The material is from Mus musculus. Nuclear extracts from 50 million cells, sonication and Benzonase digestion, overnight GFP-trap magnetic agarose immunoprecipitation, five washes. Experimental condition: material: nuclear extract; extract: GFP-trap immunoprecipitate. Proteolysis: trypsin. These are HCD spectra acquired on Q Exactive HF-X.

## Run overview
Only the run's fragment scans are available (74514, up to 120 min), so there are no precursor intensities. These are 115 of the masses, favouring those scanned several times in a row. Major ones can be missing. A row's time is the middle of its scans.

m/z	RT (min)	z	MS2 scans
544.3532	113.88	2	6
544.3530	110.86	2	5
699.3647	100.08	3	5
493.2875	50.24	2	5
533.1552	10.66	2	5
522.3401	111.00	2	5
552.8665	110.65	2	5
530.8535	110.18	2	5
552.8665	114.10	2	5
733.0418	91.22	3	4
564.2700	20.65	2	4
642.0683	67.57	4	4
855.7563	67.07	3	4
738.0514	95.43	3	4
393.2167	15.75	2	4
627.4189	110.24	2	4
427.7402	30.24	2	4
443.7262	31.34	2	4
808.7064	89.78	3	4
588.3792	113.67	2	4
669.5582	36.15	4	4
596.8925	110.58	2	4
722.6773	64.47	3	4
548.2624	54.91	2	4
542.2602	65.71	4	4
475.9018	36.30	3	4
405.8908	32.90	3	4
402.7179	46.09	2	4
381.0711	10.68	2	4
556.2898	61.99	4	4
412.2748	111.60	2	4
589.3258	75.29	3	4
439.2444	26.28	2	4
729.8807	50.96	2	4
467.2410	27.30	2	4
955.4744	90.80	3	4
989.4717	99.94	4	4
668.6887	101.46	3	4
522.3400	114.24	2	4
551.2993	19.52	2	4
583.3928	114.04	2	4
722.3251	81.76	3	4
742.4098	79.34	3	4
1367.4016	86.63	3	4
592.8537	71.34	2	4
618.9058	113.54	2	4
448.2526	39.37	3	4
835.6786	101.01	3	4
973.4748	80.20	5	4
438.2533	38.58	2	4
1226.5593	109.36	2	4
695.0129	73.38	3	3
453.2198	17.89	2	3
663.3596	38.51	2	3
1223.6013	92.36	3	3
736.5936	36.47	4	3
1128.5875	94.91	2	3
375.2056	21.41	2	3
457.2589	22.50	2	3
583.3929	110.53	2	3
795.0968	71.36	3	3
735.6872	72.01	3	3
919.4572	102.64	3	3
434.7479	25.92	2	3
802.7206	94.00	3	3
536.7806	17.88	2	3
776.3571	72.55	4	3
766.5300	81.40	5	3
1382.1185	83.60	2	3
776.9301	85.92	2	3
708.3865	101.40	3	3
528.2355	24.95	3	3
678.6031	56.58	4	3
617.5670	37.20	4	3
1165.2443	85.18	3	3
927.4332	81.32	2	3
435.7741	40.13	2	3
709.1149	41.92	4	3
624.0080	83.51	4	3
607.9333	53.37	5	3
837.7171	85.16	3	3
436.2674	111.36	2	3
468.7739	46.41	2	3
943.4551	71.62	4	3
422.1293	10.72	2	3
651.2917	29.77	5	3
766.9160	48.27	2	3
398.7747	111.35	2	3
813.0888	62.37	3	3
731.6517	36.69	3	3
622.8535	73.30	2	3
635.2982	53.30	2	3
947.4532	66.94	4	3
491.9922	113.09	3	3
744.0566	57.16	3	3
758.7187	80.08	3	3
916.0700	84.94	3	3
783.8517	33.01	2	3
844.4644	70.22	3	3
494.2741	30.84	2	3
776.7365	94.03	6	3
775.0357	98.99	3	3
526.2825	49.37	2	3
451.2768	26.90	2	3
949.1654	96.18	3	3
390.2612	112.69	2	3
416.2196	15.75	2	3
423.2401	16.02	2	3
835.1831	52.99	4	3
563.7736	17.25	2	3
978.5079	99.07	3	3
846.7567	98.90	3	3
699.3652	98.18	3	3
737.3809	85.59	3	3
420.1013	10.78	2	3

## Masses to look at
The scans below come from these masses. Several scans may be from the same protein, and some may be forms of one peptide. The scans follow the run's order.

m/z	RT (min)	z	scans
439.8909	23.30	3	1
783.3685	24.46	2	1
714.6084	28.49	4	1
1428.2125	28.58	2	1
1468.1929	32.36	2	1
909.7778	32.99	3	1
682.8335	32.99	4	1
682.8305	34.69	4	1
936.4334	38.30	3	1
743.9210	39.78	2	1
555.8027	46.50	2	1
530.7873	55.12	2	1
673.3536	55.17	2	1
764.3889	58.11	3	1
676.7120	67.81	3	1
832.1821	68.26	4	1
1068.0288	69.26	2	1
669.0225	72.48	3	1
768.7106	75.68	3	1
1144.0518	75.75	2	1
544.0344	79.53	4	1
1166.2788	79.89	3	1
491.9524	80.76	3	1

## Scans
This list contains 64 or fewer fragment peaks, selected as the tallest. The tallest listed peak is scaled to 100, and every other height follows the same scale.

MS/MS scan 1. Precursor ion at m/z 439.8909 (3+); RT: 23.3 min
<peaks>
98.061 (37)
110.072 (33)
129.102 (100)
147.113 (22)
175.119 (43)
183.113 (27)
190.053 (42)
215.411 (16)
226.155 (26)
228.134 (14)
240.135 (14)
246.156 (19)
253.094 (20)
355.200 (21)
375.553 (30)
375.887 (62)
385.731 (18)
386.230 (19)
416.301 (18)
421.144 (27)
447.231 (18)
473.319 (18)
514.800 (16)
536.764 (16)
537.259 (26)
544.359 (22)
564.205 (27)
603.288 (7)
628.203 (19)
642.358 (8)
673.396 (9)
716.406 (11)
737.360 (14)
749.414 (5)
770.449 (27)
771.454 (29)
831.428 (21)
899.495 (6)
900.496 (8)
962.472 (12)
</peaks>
Peptide matches:
1) LNQMDQDKVAR (prob. 99%)
What each peak is: y1 = 175.12, b2 = 228.13, y2 = 246.16, y4 = 473.32, b9++ = 536.76, y9-NH3++ = 537.26, y6 = 716.41, y7 = 831.43, y8 = 962.47

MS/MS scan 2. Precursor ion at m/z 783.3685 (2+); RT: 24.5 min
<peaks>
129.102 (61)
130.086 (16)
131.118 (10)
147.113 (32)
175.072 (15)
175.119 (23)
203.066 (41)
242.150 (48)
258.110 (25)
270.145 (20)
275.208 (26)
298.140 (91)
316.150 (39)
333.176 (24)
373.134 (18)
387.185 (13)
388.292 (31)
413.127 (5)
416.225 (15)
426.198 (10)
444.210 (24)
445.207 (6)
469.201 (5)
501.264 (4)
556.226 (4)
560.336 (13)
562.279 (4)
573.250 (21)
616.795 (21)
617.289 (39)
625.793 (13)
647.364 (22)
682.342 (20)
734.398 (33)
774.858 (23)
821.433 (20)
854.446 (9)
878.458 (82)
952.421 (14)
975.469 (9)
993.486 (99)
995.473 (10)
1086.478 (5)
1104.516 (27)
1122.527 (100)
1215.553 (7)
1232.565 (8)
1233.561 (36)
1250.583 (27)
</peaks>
Peptide matches:
1) DSLQEN(+0.98)GSSSGDLKK (prob. 99%)
What each peak is: y1-H2O = 129.10, y1-NH3 = 130.09, y1 = 147.11, a2 = 175.07, b2 = 203.07, internal LQ = 242.15, internal QE = 258.11, y2 = 275.21, b3-H2O = 298.14, b3 = 316.15, internal QEN(+0.98) = 373.13, y3 = 388.29, b4-H2O = 426.20, b4 = 444.21, b5-NH3 = 556.23, y5 = 560.34, b5 = 573.25, y12-H2O++ = 616.80, y12-NH3++ = 617.29, y12++ = 625.79, y13++ = 682.34, y7 = 734.40, precursor-NH3++ = 774.86, y8 = 821.43, y9 = 878.46, y10-H2O = 975.47, y10 = 993.49, y11-H2O = 1104.52, y11 = 1122.53, y12-H2O = 1232.57, y12-NH3 = 1233.56, y12 = 1250.58

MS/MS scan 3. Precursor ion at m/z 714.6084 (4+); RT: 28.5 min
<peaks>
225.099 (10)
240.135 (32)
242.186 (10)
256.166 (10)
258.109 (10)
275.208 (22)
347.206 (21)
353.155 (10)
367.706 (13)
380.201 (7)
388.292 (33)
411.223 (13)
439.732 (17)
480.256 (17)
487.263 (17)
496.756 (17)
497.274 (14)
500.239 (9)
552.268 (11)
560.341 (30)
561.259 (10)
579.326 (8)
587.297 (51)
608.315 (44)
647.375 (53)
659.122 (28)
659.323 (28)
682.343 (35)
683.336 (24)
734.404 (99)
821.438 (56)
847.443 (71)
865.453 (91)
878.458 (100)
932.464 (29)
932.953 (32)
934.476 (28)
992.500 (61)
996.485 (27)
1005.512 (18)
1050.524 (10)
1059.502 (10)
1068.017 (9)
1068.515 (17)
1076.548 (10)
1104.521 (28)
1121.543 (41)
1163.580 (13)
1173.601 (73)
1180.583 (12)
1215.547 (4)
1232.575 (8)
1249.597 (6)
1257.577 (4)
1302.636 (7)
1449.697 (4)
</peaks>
Compared with scan 2, the neutral mass is about 1289.68 Da heavier. The peaks in common include that scan's y2, y3, y5, y7, y8 and y9.
Peptide matches:
1) AALSHQLGSPSNKDSLQENGSSSGDLKK (prob. 99%)
What each peak is: internal SH = 225.10, internal LK = 242.19, b3 = 256.17, internal QE = 258.11, y2 = 275.21, internal SHQ = 353.16, y7++ = 367.71, y3 = 388.29, y8++ = 411.22, y9++ = 439.73, b5 = 480.26, y10++ = 496.76, y11-H2O++ = 552.27, y5 = 560.34, b6 = 608.32, y6 = 647.38, y7 = 734.40, y8 = 821.44, b9-H2O = 847.44, b9 = 865.45, y9 = 878.46, b18++ = 932.46, y10 = 992.50, y21-NH3++ = 1059.50, y21++ = 1068.02, y21++ iso1 = 1068.52, y11-NH3 = 1104.52, y11 = 1121.54, b12 = 1163.58, y12-NH3 = 1232.58, y12 = 1249.60

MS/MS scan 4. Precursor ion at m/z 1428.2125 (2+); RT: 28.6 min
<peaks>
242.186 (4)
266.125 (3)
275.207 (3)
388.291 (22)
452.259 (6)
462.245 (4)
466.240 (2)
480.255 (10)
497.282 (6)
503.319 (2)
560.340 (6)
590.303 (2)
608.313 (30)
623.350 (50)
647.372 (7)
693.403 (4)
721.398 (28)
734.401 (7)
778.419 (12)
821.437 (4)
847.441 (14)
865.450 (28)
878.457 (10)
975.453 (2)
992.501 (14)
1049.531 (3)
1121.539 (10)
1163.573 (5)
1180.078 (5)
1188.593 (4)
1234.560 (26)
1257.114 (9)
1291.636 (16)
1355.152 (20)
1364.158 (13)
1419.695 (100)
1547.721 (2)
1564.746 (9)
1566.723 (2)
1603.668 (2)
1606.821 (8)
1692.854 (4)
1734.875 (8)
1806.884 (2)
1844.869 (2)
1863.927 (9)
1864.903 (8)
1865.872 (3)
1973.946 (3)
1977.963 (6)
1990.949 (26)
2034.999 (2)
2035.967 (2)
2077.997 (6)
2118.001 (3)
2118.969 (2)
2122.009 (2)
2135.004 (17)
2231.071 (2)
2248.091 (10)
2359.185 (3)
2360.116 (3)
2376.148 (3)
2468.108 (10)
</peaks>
Same neutral mass as scan 3, at another charge and at about the same time. Recurring here: scan 3's y3, y5, y6, y7, y8, y9, y10 and y11.
Peptide matches:
1) AALSHQLGSPSNKDSLQENGSSSGDLKK (prob. 99%)
What each peak is: internal LK = 242.19, internal HQ = 266.13, y2 = 275.21, y3 = 388.29, a5 = 452.26, b5-H2O = 462.25, internal LSHQ = 466.24, b5 = 480.26, y4 = 503.32, y5 = 560.34, b6-H2O = 590.30, b6 = 608.31, y6 = 647.37, a7 = 693.40, b7 = 721.40, y7 = 734.40, b8 = 778.42, y8 = 821.44, b9-H2O = 847.44, b9 = 865.45, y9 = 878.46, y10 = 992.50, b11 = 1049.53, y11 = 1121.54, b12 = 1163.57, y23-NH3++ = 1180.08, y23++ = 1188.59, b25++ = 1234.56, y24++ = 1257.11, y25-H2O++ = 1291.64, b27++ = 1355.15, precursor-NH3++ = 1419.70, y15-NH3 = 1547.72, y15 = 1564.75, b16 = 1606.82, y16 = 1692.85, b17 = 1734.88, y17 = 1806.88, b18 = 1863.93, y19-NH3 = 1973.95, b19 = 1977.96, y19 = 1990.95, b20 = 2035.00, y20 = 2078.00, y21-NH3 = 2118.00, b21 = 2122.01, y21 = 2135.00, y22-NH3 = 2231.07, y22 = 2248.09, y23 = 2376.15, b25 = 2468.11

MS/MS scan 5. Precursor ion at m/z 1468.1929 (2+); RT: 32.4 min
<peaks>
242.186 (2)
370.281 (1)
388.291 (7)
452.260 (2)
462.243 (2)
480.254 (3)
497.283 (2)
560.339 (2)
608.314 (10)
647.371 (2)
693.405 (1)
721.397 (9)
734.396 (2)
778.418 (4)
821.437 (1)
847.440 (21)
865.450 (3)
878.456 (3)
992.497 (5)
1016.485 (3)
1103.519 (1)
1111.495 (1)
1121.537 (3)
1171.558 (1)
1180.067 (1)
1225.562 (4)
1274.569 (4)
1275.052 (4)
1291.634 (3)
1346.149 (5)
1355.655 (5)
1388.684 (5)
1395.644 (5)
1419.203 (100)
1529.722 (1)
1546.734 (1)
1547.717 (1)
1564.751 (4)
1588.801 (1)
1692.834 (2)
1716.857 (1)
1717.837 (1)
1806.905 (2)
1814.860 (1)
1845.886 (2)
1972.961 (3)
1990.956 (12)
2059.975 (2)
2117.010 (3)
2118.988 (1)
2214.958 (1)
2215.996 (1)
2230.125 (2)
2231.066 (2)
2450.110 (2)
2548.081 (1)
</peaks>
Against scan 4, the neutral mass is about 79.96 Da heavier. The peaks in common include that scan's y7, y8, y9, y10, y11, y15, y16 and y19. Shifted by that mass: scan 4's b17 to 1814.86, b25 to 2548.08, y21 to 2214.96.
Peptide matches:
1) AALSHQLGS(+79.97)PSNKDSLQENGSSSGDLKK (prob. 85%)
2) AALSHQLGSPS(+79.97)NKDSLQENGSSSGDLKK (prob. 15%)
What each peak is under the best match: internal LK = 242.19, y3-H2O = 370.28, y3 = 388.29, a5 = 452.26, b5-H2O = 462.24, b5 = 480.25, y5 = 560.34, b6 = 608.31, y6 = 647.37, a7 = 693.41, b7 = 721.40, y7 = 734.40, b8 = 778.42, y8 = 821.44, b9-H3PO4 = 847.44, y9 = 878.46, y10 = 992.50, y11-H2O = 1103.52, b11-H2O = 1111.50, y11 = 1121.54, b25-H3PO4++ = 1225.56, y25-H3PO4++ = 1291.63, b27-H3PO4++ = 1346.15, b14-H3PO4 = 1388.68, precursor-H3PO4++ = 1419.20, y15-H2O = 1546.73, y15-NH3 = 1547.72, y15 = 1564.75, b16-H3PO4 = 1588.80, y16 = 1692.83, b17-H3PO4 = 1716.86, b17 = 1814.86, b18-H3PO4 = 1845.89, y19-H2O = 1972.96, y19 = 1990.96, y20-H3PO4 = 2059.98, y21-H3PO4 = 2117.01, y21 = 2214.96, b25-H3PO4 = 2450.11, b25 = 2548.08

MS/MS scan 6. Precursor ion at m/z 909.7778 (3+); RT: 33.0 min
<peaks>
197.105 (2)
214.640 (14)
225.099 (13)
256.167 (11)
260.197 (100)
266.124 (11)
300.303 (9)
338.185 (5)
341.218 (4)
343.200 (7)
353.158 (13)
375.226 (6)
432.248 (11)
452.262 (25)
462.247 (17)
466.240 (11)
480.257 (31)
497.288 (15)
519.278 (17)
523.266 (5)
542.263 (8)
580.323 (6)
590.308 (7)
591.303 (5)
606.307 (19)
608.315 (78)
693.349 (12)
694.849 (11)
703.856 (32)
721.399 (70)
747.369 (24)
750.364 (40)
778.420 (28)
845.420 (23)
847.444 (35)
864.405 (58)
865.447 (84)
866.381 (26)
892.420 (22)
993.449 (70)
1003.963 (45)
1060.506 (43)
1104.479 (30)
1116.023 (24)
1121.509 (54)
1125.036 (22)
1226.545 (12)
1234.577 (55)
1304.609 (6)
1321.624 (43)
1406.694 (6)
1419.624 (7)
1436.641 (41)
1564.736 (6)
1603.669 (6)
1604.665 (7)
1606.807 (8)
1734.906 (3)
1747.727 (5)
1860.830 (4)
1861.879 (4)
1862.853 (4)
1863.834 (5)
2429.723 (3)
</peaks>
Relative to scan 3, this peptide measures about 128.09 Da lighter. The peaks in common include scan 3's b3, b5, b6 and b9. Shifted by that mass: scan 3's y3 to 260.20 (y2 here), y5 to 432.25 (y4 here), y6 to 519.28 (y5 here), y7 to 606.31 (y6 here), y8 to 693.35 (y7 here).
Peptide matches:
1) AALSHQLGSPSNKDSLQENGSSSGDLK (prob. 99%)
What each peak is: internal SH-CO = 197.11, internal SH = 225.10, b3 = 256.17, y2 = 260.20, internal HQ = 266.12, internal LSH = 338.19, b4 = 343.20, internal SHQ = 353.16, y3 = 375.23, y4 = 432.25, a5 = 452.26, b5-H2O = 462.25, internal LSHQ = 466.24, b5 = 480.26, y5 = 519.28, a6 = 580.32, b6-H2O = 590.31, y6 = 606.31, b6 = 608.32, y7 = 693.35, b14-H2O++ = 694.85, b14++ = 703.86, b7 = 721.40, b15++ = 747.37, y8 = 750.36, b8 = 778.42, b9-H2O = 847.44, y9 = 864.41, b9 = 865.45, y10 = 993.45, y20++ = 1003.96, y21++ = 1060.51, y11-NH3 = 1104.48, y22-NH3++ = 1116.02, y11 = 1121.51, y12 = 1234.58, y13-NH3 = 1304.61, y13 = 1321.62, b14 = 1406.69, y14-NH3 = 1419.62, y14 = 1436.64, y15 = 1564.74, b16 = 1606.81, b17 = 1734.91, y18 = 1862.85

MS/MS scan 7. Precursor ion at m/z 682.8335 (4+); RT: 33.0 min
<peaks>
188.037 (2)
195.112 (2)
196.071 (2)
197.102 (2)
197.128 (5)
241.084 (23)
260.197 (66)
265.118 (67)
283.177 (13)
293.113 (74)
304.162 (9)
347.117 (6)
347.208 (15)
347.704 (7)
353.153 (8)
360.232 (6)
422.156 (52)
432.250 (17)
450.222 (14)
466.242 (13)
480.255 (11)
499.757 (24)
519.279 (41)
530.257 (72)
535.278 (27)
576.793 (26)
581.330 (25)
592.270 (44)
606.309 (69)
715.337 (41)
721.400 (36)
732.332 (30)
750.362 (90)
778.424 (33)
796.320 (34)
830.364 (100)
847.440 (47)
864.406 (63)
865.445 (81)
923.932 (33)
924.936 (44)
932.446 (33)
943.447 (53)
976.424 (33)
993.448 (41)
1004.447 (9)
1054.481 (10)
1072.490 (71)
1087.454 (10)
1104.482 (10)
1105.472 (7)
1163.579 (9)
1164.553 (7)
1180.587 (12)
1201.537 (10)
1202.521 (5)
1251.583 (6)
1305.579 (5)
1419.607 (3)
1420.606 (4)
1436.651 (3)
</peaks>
Peptide matches:
1) AALSHQLGSPSNKDSLQENGSSSGDLK isolated at M+1 (prob. 50%)
2) AALSHQLGSPSN(+0.98)KDSLQENGSSSGDLK (prob. 25%)
3) AALSHQLGSPSNKDSLQ(+0.98)ENGSSSGDLK (prob. 10%)
What each peak is under the best match: y2 = 260.20, internal SSGD = 347.12, y4 = 432.25, internal LSHQ = 466.24, b5 = 480.26, y5 = 519.28, y6 = 606.31, b7 = 721.40, y8 = 750.36, b8 = 778.42, b9-H2O = 847.44, y9 = 864.41, b9 = 865.45, y10-NH3 = 976.42, y10 = 993.45, y11-NH3 = 1104.48, b12 = 1163.58, y14 = 1436.65

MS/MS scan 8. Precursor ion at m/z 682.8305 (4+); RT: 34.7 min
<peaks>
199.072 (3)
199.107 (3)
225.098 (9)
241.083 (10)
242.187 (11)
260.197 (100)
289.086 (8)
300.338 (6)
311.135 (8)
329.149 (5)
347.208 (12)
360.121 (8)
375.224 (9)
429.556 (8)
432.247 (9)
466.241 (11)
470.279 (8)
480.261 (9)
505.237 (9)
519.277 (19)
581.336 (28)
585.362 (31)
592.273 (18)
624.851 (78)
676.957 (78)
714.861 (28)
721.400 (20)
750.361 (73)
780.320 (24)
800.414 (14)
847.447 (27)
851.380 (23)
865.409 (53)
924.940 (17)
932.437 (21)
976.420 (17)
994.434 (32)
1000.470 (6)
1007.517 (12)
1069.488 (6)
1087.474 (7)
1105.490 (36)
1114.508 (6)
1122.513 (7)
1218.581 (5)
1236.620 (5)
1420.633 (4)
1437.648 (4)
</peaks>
Compared with scan 6, this peptide measures about 0.98 Da heavier. The peaks in common include scan 6's b5, b7, y2, y3, y4, y5 and y8. Moved by the same mass: that scan's y10 to 994.43, y14 to 1437.65.
Peptide matches:
1) AALSHQLGSPSNKDSLQEN(+0.98)GSSSGDLK (prob. 90%)
What each peak is: y2-H2O = 242.19, y2 = 260.20, internal GSPS = 329.15, y3 = 375.22, y4 = 432.25, internal LSHQ = 466.24, b5 = 480.26, y5 = 519.28, b7 = 721.40, y8 = 750.36, b9-H2O = 847.45, y18++ = 932.44, y10-H2O = 976.42, y10 = 994.43, y14 = 1437.65

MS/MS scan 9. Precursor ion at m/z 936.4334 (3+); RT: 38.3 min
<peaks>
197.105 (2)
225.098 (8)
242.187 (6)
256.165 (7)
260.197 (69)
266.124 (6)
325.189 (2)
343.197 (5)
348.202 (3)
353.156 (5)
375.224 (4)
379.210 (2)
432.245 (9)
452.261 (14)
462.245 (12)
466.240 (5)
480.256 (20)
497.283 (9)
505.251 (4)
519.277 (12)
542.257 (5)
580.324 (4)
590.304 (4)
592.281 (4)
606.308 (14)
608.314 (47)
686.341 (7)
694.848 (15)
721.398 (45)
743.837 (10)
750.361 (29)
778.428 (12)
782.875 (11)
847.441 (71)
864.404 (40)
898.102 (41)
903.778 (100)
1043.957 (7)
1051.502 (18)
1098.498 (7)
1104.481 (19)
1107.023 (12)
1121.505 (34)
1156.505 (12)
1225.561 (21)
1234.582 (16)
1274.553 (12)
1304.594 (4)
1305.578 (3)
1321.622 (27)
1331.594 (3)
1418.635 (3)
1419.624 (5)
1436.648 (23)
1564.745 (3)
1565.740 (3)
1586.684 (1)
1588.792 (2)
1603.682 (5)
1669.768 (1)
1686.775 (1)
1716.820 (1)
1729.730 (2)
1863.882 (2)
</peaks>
Compared with scan 6, the neutral mass is about 79.97 Da heavier. Shared peaks include scan 6's y6, y8, y9, y11, y12, y13, y14 and y15. Moved by the same mass, divided by the ion's charge: that scan's b14++ to 743.84, b16 to 1686.78, y20++ to 1043.96.
Peptide matches:
1) AALSHQLGS(+79.97)PSNKDSLQENGSSSGDLK (prob. 90%)
2) AALSHQLGSPS(+79.97)NKDSLQENGSSSGDLK (prob. 5%)
What each peak is under the best match: internal SH-CO = 197.11, internal SH = 225.10, y2-H2O = 242.19, b3 = 256.17, y2 = 260.20, internal HQ = 266.12, b4-H2O = 325.19, b4 = 343.20, internal SHQ = 353.16, y3 = 375.22, internal HQL = 379.21, y4 = 432.25, a5 = 452.26, b5-H2O = 462.25, internal LSHQ = 466.24, b5 = 480.26, y5 = 519.28, internal PSNKD = 542.26, a6 = 580.32, b6-H2O = 590.30, y6 = 606.31, b6 = 608.31, b14-H3PO4++ = 694.85, b7 = 721.40, b14++ = 743.84, y8 = 750.36, y15++ = 782.88, b9-H3PO4 = 847.44, y9 = 864.40, precursor-H3PO4+++ = 903.78, y20++ = 1043.96, y21-H3PO4++ = 1051.50, y11-NH3 = 1104.48, y11 = 1121.51, b25-H3PO4++ = 1225.56, y12 = 1234.58, b25++ = 1274.55, y13-NH3 = 1304.59, y13 = 1321.62, y14-H2O = 1418.64, y14-NH3 = 1419.62, y14 = 1436.65, y15 = 1564.75, y15 iso1 = 1565.74, b16-H3PO4 = 1588.79, b16-NH3 = 1669.77, b16 = 1686.78

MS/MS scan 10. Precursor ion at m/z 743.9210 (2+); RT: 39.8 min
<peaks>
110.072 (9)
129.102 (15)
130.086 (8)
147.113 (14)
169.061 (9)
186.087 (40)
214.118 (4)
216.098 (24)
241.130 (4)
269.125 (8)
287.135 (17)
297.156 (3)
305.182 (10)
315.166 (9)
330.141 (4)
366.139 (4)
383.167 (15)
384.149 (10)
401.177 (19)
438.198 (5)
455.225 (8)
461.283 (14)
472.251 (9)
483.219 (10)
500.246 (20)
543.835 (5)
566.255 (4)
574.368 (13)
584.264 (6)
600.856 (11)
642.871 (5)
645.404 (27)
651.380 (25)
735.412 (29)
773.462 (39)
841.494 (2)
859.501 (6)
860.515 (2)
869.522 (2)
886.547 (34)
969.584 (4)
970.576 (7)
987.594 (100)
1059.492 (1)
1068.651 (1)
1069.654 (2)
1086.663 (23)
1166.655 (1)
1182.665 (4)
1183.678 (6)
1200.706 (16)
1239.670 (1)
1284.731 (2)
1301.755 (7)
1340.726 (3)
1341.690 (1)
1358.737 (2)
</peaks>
Peptide matches:
1) ANTNVTLQALRGTK (prob. 99%)
What each peak is: y1-H2O = 129.10, y1-NH3 = 130.09, y1 = 147.11, b2-NH3 = 169.06, b2 = 186.09, internal NV = 214.12, internal NT = 216.10, b3-H2O = 269.13, b3 = 287.14, internal TNV-H2O = 297.16, y3 = 305.18, internal TNV = 315.17, internal NTN = 330.14, b4-H2O = 383.17, b4-NH3 = 384.15, b4 = 401.18, y4 = 461.28, a5 = 472.25, b5-NH3 = 483.22, b5 = 500.25, y10++ = 543.84, y5 = 574.37, b6-NH3 = 584.26, y11++ = 600.86, y12-NH3++ = 642.87, y6 = 645.40, y12++ = 651.38, precursor-NH3++ = 735.41, y7 = 773.46, y8-NH3 = 869.52, y8 = 886.55, y9-H2O = 969.58, y9-NH3 = 970.58, y9 = 987.59, y10-H2O = 1068.65, y10 = 1086.66, b11 = 1182.67, y11-NH3 = 1183.68, y11 = 1200.71, b12 = 1239.67, y12-NH3 = 1284.73, y12 = 1301.76, b13 = 1340.73

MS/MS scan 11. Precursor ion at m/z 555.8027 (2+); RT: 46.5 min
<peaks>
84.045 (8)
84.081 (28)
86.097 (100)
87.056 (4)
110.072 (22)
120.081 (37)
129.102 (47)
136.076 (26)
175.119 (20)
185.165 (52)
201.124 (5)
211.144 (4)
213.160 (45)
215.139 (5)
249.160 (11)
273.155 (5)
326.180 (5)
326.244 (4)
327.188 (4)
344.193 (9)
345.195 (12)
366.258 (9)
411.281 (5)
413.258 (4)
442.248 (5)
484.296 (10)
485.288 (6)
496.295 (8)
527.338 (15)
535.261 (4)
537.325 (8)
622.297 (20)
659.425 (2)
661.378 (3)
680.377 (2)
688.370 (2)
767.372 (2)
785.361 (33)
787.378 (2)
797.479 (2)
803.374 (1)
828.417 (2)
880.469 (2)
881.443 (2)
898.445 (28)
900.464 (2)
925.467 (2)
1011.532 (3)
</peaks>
Peptide matches:
1) VLIYSQMTR (prob. 99%)
What each peak is: imm(Q-NH3) = 84.05, imm(L/I) = 86.10, imm(Y) = 136.08, y1 = 175.12, a2 = 185.17, b2 = 213.16, b3 = 326.24, y4 = 535.26, y5 = 622.30, y6 = 785.36, y7 = 898.45, y8 = 1011.53

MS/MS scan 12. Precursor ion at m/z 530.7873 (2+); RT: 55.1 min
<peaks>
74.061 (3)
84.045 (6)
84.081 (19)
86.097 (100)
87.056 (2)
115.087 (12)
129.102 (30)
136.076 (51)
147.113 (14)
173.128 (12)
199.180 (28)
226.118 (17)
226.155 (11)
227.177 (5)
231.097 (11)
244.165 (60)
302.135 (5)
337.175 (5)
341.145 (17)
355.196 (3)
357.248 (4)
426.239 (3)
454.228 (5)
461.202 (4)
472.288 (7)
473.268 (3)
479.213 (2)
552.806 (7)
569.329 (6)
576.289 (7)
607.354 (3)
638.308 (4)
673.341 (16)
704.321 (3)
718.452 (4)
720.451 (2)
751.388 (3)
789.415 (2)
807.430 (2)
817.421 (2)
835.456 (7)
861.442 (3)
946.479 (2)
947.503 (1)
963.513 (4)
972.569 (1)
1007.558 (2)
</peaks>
Peptide matches:
1) PQDISYLPK (prob. 99%)
What each peak is: imm(Q-NH3) = 84.05, imm(K-NH3) = 84.08, imm(L/I) = 86.10, y1-H2O = 129.10, imm(Y) = 136.08, y1 = 147.11, b2 = 226.12, y2-H2O = 226.16, y2 = 244.17, b3 = 341.15, y3 = 357.25, b4 = 454.23, internal DISY = 479.21, b6 = 704.32, y7 = 835.46, y8-NH3 = 946.48, y8 = 963.51

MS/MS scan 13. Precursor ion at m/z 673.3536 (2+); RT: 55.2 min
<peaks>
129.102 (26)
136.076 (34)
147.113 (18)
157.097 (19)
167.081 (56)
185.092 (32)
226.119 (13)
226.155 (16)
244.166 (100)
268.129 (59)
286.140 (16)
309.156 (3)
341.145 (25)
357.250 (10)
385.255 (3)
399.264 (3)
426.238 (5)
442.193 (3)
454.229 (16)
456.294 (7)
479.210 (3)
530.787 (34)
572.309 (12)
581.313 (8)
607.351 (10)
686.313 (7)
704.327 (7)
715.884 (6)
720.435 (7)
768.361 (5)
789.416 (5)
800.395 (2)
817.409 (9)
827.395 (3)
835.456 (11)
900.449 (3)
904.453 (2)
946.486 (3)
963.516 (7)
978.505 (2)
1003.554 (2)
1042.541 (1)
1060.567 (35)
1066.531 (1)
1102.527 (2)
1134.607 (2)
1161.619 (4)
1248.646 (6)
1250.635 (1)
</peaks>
Against scan 12, this peptide measures about 285.13 Da heavier. The peaks in common include scan 12's y1, y2, y3, y7 and y8.
Peptide matches:
1) PSTPQDISYLPK (prob. 99%)
What each peak is: y1-H2O = 129.10, imm(Y) = 136.08, y1 = 147.11, a2 = 157.10, b2-H2O = 167.08, b2 = 185.09, internal PQ = 226.12, y2-H2O = 226.16, y2 = 244.17, b3-H2O = 268.13, b3 = 286.14, internal PQD = 341.15, y3 = 357.25, internal TPQD = 442.19, internal PQDI = 454.23, internal DISY = 479.21, y9++ = 530.79, y10-H2O++ = 572.31, y10++ = 581.31, y5 = 607.35, internal PQDISY = 704.33, y6 = 720.44, y7 = 835.46, y8-NH3 = 946.49, y8 = 963.52, y9 = 1060.57, y10 = 1161.62, y11 = 1248.65

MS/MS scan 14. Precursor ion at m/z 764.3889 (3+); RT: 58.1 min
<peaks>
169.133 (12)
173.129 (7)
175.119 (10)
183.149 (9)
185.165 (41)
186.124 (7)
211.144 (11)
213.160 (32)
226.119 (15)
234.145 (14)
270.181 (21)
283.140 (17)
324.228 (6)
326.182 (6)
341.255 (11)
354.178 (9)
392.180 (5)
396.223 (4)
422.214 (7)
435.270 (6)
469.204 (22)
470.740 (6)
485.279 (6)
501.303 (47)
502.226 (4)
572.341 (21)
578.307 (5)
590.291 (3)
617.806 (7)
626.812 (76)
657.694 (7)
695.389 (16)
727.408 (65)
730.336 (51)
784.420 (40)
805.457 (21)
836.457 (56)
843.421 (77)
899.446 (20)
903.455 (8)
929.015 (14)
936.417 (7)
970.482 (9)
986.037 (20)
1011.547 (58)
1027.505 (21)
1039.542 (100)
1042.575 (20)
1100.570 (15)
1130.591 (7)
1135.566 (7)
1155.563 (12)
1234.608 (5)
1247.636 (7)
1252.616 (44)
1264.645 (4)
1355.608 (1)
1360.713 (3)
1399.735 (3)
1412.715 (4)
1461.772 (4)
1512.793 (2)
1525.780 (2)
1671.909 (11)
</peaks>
Peptide matches:
1) RESEVELPVPGAGADGPEPGLSK (prob. 99%)
What each peak is: internal LP-CO = 183.15, internal LP = 211.14, internal PGA = 226.12, y2 = 234.15, internal PGAG = 283.14, internal PGAGA = 354.18, b7++ = 422.21, internal PGAGAD = 469.20, b8++ = 470.74, y5 = 501.30, b4 = 502.23, y14-H2O++ = 617.81, y14++ = 626.81, b6 = 730.34, y8 = 784.42, b7 = 843.42, y9 = 899.45, y10 = 970.48, a9 = 1011.55, y11 = 1027.51, b9 = 1039.54, y13 = 1155.56, y14-H2O = 1234.61, b12-NH3 = 1247.64, y14 = 1252.62, b12 = 1264.65

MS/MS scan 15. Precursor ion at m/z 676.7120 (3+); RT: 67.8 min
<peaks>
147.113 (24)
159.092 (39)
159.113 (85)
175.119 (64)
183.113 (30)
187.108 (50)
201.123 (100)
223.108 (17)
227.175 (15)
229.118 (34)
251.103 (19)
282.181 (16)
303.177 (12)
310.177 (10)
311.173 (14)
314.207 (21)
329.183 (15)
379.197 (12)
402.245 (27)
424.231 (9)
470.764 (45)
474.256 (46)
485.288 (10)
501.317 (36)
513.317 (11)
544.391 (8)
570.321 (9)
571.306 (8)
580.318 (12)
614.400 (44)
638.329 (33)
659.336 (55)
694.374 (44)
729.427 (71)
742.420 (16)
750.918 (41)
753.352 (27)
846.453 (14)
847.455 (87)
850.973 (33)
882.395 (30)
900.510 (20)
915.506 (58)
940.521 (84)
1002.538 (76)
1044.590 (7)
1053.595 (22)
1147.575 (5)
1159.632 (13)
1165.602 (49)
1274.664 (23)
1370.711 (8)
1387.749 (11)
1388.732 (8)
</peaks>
Peptide matches:
1) EVVSLLLDDEELEKKLR (prob. 99%)
What each peak is: y1 = 175.12, a2 = 201.12, b2 = 229.12, b3-H2O = 310.18, internal SLL = 314.21, y4 = 544.39, y9++ = 580.32, y11++ = 694.37, y12++ = 750.92, y14++ = 850.97, y15++ = 900.51, y9 = 1159.63, y10 = 1274.66, y11-NH3 = 1370.71, y11 = 1387.75
Probable second peptide in the scan: SVYSWDIVVQR, charge 2, m/z 676.35; its peaks: b2 = 187.11, y2 = 303.18, y3 = 402.25, y4 = 501.32, y5 = 614.40, y6 = 729.43, y7 = 915.51, y8 = 1002.54, y9 = 1165.60

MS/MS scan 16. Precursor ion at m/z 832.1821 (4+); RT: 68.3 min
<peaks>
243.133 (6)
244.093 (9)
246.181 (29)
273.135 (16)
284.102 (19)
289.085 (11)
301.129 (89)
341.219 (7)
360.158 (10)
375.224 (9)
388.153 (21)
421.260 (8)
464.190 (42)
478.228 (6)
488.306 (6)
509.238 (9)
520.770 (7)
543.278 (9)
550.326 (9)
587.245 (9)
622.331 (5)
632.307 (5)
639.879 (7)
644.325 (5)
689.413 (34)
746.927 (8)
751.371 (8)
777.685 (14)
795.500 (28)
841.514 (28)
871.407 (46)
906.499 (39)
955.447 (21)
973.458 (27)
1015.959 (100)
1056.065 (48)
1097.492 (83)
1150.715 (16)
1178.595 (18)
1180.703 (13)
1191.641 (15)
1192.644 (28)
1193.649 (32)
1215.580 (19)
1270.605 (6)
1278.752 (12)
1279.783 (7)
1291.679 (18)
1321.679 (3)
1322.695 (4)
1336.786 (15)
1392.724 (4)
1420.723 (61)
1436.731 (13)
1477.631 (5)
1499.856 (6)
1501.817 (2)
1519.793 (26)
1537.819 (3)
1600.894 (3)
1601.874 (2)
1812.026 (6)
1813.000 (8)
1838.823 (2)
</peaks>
Peptide matches:
1) KDEGLTNGGTLEPAMPNTYGVEPLPQEVLKK (prob. 90%)
What each peak is: y7++ = 421.26, b10-H2O++ = 478.23, b5 = 543.28, internal PNTYGV = 632.31, b6 = 644.33, y7 = 841.51, y16++ = 906.50, b10-H2O = 955.45, b10 = 973.46, y19++ = 1056.07, y10 = 1180.70, b12 = 1215.58, y12 = 1336.79, y13 = 1499.86, y14 = 1600.89

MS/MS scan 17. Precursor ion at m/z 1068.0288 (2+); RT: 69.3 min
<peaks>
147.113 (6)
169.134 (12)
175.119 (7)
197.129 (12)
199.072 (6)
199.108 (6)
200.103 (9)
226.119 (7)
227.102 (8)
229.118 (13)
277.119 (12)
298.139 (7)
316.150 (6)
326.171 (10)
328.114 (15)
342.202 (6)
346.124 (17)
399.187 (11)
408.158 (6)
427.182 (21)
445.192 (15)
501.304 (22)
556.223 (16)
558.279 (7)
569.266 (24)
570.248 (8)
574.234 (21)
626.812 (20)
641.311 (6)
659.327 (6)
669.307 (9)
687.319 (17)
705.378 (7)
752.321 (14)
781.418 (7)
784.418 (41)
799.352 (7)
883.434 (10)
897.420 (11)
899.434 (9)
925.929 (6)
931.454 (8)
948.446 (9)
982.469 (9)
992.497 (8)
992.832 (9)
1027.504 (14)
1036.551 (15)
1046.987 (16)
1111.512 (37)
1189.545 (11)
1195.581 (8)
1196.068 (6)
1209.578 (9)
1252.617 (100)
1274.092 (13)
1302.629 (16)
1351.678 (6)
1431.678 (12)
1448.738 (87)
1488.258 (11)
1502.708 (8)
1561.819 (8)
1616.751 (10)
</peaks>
Compared with scan 14, the neutral mass is about 156.10 Da lighter. Shared peaks include scan 14's y5, y8, y11, y14 and y14++. Shifted by that mass: scan 14's b4 to 346.12 (b3 here), b6 to 574.23 (b5 here), b7 to 687.32 (b6 here), b9 to 883.43 (b8 here).
Peptide matches:
1) ESEVELPVPGAGADGPEPGLSK (prob. 99%)
What each peak is: y1 = 147.11, internal PV-CO = 169.13, internal PV = 197.13, b2-H2O = 199.07, internal PE-CO = 199.11, internal AGA = 200.10, internal PGA = 226.12, internal PE = 227.10, internal EV = 229.12, internal SEV-H2O = 298.14, internal SEV = 316.15, b3-H2O = 328.11, internal VEL = 342.20, b3 = 346.12, b4-H2O = 427.18, b4 = 445.19, y5 = 501.30, b5-H2O = 556.22, b5 = 574.23, y14++ = 626.81, a6 = 659.33, b6-H2O = 669.31, b6 = 687.32, y17++ = 781.42, y8 = 784.42, b8 = 883.43, y11 = 1027.50, y14 = 1252.62, y15 = 1351.68, y16 = 1448.74, y17 = 1561.82, b17-H2O = 1616.75

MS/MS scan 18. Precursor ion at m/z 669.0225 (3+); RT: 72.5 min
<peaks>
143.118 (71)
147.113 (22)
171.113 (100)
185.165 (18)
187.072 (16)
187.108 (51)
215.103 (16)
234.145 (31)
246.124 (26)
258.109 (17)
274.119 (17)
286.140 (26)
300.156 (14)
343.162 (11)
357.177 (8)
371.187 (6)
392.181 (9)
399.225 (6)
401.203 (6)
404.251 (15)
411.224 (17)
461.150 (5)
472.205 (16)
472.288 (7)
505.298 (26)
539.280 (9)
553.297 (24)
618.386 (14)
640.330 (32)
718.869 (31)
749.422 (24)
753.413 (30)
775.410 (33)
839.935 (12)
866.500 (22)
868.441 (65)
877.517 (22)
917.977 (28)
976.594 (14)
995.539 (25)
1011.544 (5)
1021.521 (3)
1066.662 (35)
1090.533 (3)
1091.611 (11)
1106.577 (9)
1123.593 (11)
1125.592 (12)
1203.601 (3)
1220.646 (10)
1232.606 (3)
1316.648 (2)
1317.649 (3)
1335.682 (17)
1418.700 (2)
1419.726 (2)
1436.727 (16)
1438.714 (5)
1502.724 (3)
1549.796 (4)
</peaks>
Peptide matches:
1) VAVGELTDEDVKMITGLSK (prob. 99%)
What each peak is: a2 = 143.12, y1 = 147.11, b2 = 171.11, internal GE = 187.07, internal DV-CO = 187.11, internal DV = 215.10, y2 = 234.15, internal VGE = 286.14, internal GEL = 300.16, internal AVGE = 357.18, internal VGEL = 399.23, internal GELT = 401.20, y4 = 404.25, internal TDED = 461.15, y5 = 505.30, y6 = 618.39, y13++ = 718.87, y7 = 749.42, y14++ = 775.41, y15++ = 839.94, y16++ = 868.44, y8 = 877.52, y17++ = 917.98, y9 = 976.59, y10 = 1091.61, y11 = 1220.65, y12 = 1335.68, y13 = 1436.73

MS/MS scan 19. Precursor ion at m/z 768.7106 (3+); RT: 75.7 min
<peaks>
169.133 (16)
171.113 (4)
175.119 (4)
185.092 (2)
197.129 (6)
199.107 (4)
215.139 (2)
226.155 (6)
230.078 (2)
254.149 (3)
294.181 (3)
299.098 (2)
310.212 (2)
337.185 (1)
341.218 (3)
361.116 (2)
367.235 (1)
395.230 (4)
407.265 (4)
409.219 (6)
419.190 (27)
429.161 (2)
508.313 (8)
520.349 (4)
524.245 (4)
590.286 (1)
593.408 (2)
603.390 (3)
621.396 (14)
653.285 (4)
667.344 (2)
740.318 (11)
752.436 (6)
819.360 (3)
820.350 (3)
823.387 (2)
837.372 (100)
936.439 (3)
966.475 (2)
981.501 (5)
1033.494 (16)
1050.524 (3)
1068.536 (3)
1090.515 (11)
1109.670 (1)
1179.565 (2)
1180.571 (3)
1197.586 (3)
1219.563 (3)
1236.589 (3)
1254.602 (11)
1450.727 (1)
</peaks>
Peptide matches:
1) TPPVLIMNDSEGP(+15.99)VPSEDFSR isolated at M+1 (prob. 70%)
2) TPPVLIM(+15.99)NDSEGPVPSEDFSR isolated at M+1 (prob. 20%)
What each peak is under the best match: internal PV-CO = 169.13, a2 = 171.11, y1 = 175.12, internal PS = 185.09, internal PV = 197.13, b2 = 199.11, internal ND = 230.08, internal PPV = 294.18, internal PVL = 310.21, internal MND = 361.12, a4 = 367.24, b4 = 395.23, internal PPVL = 407.27, y3 = 409.22, y7++ = 419.19, internal PSED = 429.16, b5 = 508.31, internal PPVLI = 520.35, y4 = 524.25, b6-H2O = 603.39, b6 = 621.40, y5 = 653.29, y6 = 740.32, b7 = 752.44, y7-H2O = 819.36, y7-NH3 = 820.35, y7 = 837.37, y8 = 936.44, b9 = 981.50, b10-H2O = 1050.52, b10 = 1068.54, b11-H2O = 1179.57, b11-H2O iso1 = 1180.57, b11 = 1197.59, b12-H2O = 1236.59, b12 = 1254.60

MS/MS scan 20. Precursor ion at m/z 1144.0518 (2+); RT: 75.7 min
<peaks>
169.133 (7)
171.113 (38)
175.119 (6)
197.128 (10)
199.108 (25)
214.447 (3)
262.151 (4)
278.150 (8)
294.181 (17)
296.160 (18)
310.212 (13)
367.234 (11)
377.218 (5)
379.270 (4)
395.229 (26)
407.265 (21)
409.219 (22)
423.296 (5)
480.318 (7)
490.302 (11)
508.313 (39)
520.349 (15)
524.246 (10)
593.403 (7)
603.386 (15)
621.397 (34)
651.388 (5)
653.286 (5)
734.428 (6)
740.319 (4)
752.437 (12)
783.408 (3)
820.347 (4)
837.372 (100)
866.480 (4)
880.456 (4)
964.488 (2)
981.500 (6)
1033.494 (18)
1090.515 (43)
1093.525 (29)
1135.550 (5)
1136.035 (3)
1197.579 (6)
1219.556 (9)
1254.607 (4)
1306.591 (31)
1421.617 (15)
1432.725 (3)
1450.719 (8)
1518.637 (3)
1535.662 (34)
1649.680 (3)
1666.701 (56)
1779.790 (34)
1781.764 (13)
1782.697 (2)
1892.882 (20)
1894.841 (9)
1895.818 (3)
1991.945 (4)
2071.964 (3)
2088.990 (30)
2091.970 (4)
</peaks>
Peptide matches:
1) TPPVLIMNDSEGPVPSEDFSR (prob. 99%)
What each peak is: internal PV-CO = 169.13, a2 = 171.11, y1 = 175.12, internal PV = 197.13, b2 = 199.11, y2 = 262.15, b3-H2O = 278.15, internal PPV = 294.18, b3 = 296.16, internal PVL = 310.21, a4 = 367.23, b4-H2O = 377.22, b4 = 395.23, internal PPVL = 407.27, y3 = 409.22, internal PVLI = 423.30, a5 = 480.32, b5-H2O = 490.30, b5 = 508.31, internal PPVLI = 520.35, y4 = 524.25, a6 = 593.40, b6-H2O = 603.39, b6 = 621.40, internal PPVLIM = 651.39, y5 = 653.29, b7-H2O = 734.43, y6 = 740.32, b7 = 752.44, y7-NH3 = 820.35, y7 = 837.37, b8 = 866.48, b9-NH3 = 964.49, b9 = 981.50, y9 = 1033.49, y10 = 1090.52, y20++ = 1093.53, b11 = 1197.58, y11 = 1219.56, b12 = 1254.61, y12 = 1306.59, y13 = 1421.62, b14-H2O = 1432.73, b14 = 1450.72, y14-NH3 = 1518.64, y14 = 1535.66, y15-NH3 = 1649.68, y15 = 1666.70, y16 = 1779.79, y17 = 1892.88, y18 = 1991.95, y19-NH3 = 2071.96, y19 = 2088.99

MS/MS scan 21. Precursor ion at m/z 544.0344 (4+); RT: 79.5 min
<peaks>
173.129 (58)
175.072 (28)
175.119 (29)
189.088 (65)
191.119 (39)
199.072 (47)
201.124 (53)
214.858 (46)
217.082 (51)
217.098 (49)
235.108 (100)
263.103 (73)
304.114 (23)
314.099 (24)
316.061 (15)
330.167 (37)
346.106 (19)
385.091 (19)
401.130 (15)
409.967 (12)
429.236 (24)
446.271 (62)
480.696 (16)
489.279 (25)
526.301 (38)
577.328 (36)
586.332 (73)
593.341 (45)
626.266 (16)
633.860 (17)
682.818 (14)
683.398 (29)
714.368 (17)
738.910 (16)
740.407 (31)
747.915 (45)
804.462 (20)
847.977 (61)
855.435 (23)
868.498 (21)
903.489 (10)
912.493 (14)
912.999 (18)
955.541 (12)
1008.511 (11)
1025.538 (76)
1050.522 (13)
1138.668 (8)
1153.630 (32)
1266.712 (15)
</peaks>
Peptide matches:
1) FDSESLEVLKGLDFFGNKK (prob. 99%)
What each peak is: internal SL-CO = 173.13, internal SE-CO = 189.09, internal SE-H2O = 199.07, internal SL = 201.12, internal SE = 217.08, a2 = 235.11, b2 = 263.10, internal SES = 304.11, internal ESL = 330.17, internal SLEV = 429.24, y4 = 446.27, y10++ = 577.33, y5 = 593.34, y11++ = 633.86, y12++ = 683.40, y13-H2O++ = 738.91, y6 = 740.41, y13++ = 747.92, y14++ = 804.46, y15++ = 847.98, y7 = 855.44, y16-H2O++ = 903.49, y16++ = 912.49, y16++ iso1 = 913.00, y9-NH3 = 1008.51, y9 = 1025.54, y10 = 1153.63, y11 = 1266.71

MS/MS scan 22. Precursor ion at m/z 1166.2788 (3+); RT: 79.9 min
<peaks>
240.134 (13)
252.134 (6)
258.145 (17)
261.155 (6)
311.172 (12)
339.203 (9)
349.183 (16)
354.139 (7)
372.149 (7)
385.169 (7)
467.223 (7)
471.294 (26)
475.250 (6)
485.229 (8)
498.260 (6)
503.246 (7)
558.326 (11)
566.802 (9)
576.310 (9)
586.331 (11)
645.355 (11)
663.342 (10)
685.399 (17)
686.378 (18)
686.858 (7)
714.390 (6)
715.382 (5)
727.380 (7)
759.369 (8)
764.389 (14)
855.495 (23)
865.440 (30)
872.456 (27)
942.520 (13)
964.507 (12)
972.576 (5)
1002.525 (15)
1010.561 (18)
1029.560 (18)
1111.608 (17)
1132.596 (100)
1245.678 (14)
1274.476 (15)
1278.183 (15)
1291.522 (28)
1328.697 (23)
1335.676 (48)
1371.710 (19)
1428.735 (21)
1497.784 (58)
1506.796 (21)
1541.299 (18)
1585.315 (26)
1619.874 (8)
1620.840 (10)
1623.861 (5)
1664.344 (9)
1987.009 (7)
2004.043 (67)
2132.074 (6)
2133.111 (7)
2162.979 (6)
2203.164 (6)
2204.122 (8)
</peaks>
Peptide matches:
1) GISASSPLQTSIVRPAGLADFGPSSASSPLSSPLNK (prob. 90%)
What each peak is: b3-H2O = 240.13, b3 = 258.15, y2 = 261.16, b4-H2O = 311.17, internal PLQ = 339.20, y4 = 471.29, a6 = 475.25, b6-H2O = 485.23, b6 = 503.25, y5 = 558.33, y6 = 645.36, y8 = 855.50, y9 = 942.52, y10 = 1029.56, y27++ = 1328.70, y14 = 1371.71, y15 = 1428.74, y30++ = 1497.78, y31++ = 1541.30

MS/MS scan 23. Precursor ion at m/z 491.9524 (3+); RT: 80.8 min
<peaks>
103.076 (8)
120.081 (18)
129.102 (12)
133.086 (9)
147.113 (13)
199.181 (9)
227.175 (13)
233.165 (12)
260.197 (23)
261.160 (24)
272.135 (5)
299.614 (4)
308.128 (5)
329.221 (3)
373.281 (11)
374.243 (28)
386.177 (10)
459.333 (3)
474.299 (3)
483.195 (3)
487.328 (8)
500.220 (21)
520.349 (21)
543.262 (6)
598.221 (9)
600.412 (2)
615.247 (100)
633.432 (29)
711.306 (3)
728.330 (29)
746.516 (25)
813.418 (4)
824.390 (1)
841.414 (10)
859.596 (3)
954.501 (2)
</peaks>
Peptide matches:
1) RDNNDLLLFILK (prob. 99%)
What each peak is: imm(F) = 120.08, y1-H2O = 129.10, y1 = 147.11, internal LL-CO = 199.18, internal LL = 227.18, internal LF-CO = 233.17, y2 = 260.20, internal LF = 261.16, b2 = 272.14, b5-NH3++ = 299.61, b5++ = 308.13, y3 = 373.28, internal LLF = 374.24, b3 = 386.18, b4-NH3 = 483.20, internal LLLF = 487.33, b4 = 500.22, y4 = 520.35, b5-NH3 = 598.22, b5 = 615.25, y5 = 633.43, b6-NH3 = 711.31, b6 = 728.33, y6 = 746.52, a7 = 813.42, b7-NH3 = 824.39, b7 = 841.41, y7 = 859.60, b8 = 954.50

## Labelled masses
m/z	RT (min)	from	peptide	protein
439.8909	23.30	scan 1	LNQMDQDKVAR	Mcm2
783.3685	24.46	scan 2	DSLQEN(+0.98)GSSSGDLKK	Sall4
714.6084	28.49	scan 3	AALSHQLGSPSNKDSLQENGSSSGDLKK	Sall4
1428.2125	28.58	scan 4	AALSHQLGSPSNKDSLQENGSSSGDLKK	Sall4
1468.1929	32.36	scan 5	AALSHQLGS(+79.97)PSNKDSLQENGSSSGDLKK (site uncertain)	Sall4
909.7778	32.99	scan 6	AALSHQLGSPSNKDSLQENGSSSGDLK	Sall4
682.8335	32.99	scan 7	AALSHQLGSPSNKDSLQENGSSSGDLK isolated at M+1 (modification uncertain)	Sall4
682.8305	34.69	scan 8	AALSHQLGSPSNKDSLQEN(+0.98)GSSSGDLK	Sall4
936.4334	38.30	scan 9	AALSHQLGS(+79.97)PSNKDSLQENGSSSGDLK (site uncertain)	Sall4
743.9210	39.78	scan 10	ANTNVTLQALRGTK	Sall4
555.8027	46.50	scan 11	VLIYSQMTR	Ino80
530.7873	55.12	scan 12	PQDISYLPK	Sall4
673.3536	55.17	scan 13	PSTPQDISYLPK	Sall4
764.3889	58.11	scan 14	RESEVELPVPGAGADGPEPGLSK	Rbfox2
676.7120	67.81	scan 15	EVVSLLLDDEELEKKLR	Ino80
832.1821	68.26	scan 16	KDEGLTNGGTLEPAMPNTYGVEPLPQEVLKK	Mcm2
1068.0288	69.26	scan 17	ESEVELPVPGAGADGPEPGLSK	Rbfox2
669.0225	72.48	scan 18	VAVGELTDEDVKMITGLSK	Mcm2
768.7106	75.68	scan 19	TPPVLIMNDSEGP(+15.99)VPSEDFSR isolated at M+1 (site uncertain)	Sall4
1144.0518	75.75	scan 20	TPPVLIMNDSEGPVPSEDFSR	Sall4
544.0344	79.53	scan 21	FDSESLEVLKGLDFFGNKK	Ddx52
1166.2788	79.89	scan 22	GISASSPLQTSIVRPAGLADFGPSSASSPLSSPLNK	Ino80
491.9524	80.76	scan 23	RDNNDLLLFILK	Mcm2

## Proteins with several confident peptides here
- Scans 1, 16, 18 and 23: 4 peptides of DNA replication licensing factor MCM2 (Mcm2, P97310). These scans cover residues 451-469, 692-722, 735-745 and 826-837 of its 904 residues.
- Scans 2, 3, 4, 5, 6, 7, 8, 9, 10, 12, 13, 19 and 20: 7 peptides of Sal-like protein 4 (Sall4, Q8BX22). These scans cover residues 93-141, 157-168 and 172-185 of its 1067 residues.
- Scans 11, 15 and 22: 3 peptides of Chromatin-remodeling ATPase INO80 (Ino80, Q6ZPV2). These scans cover residues 1123-1131, 1266-1282 and 1488-1523 of its 1559 residues.
- Scans 14 and 17: 2 peptides of RNA binding protein fox-1 homolog 2 (Rbfox2, Q8BP71). These scans cover residues 25-47 of its 449 residues.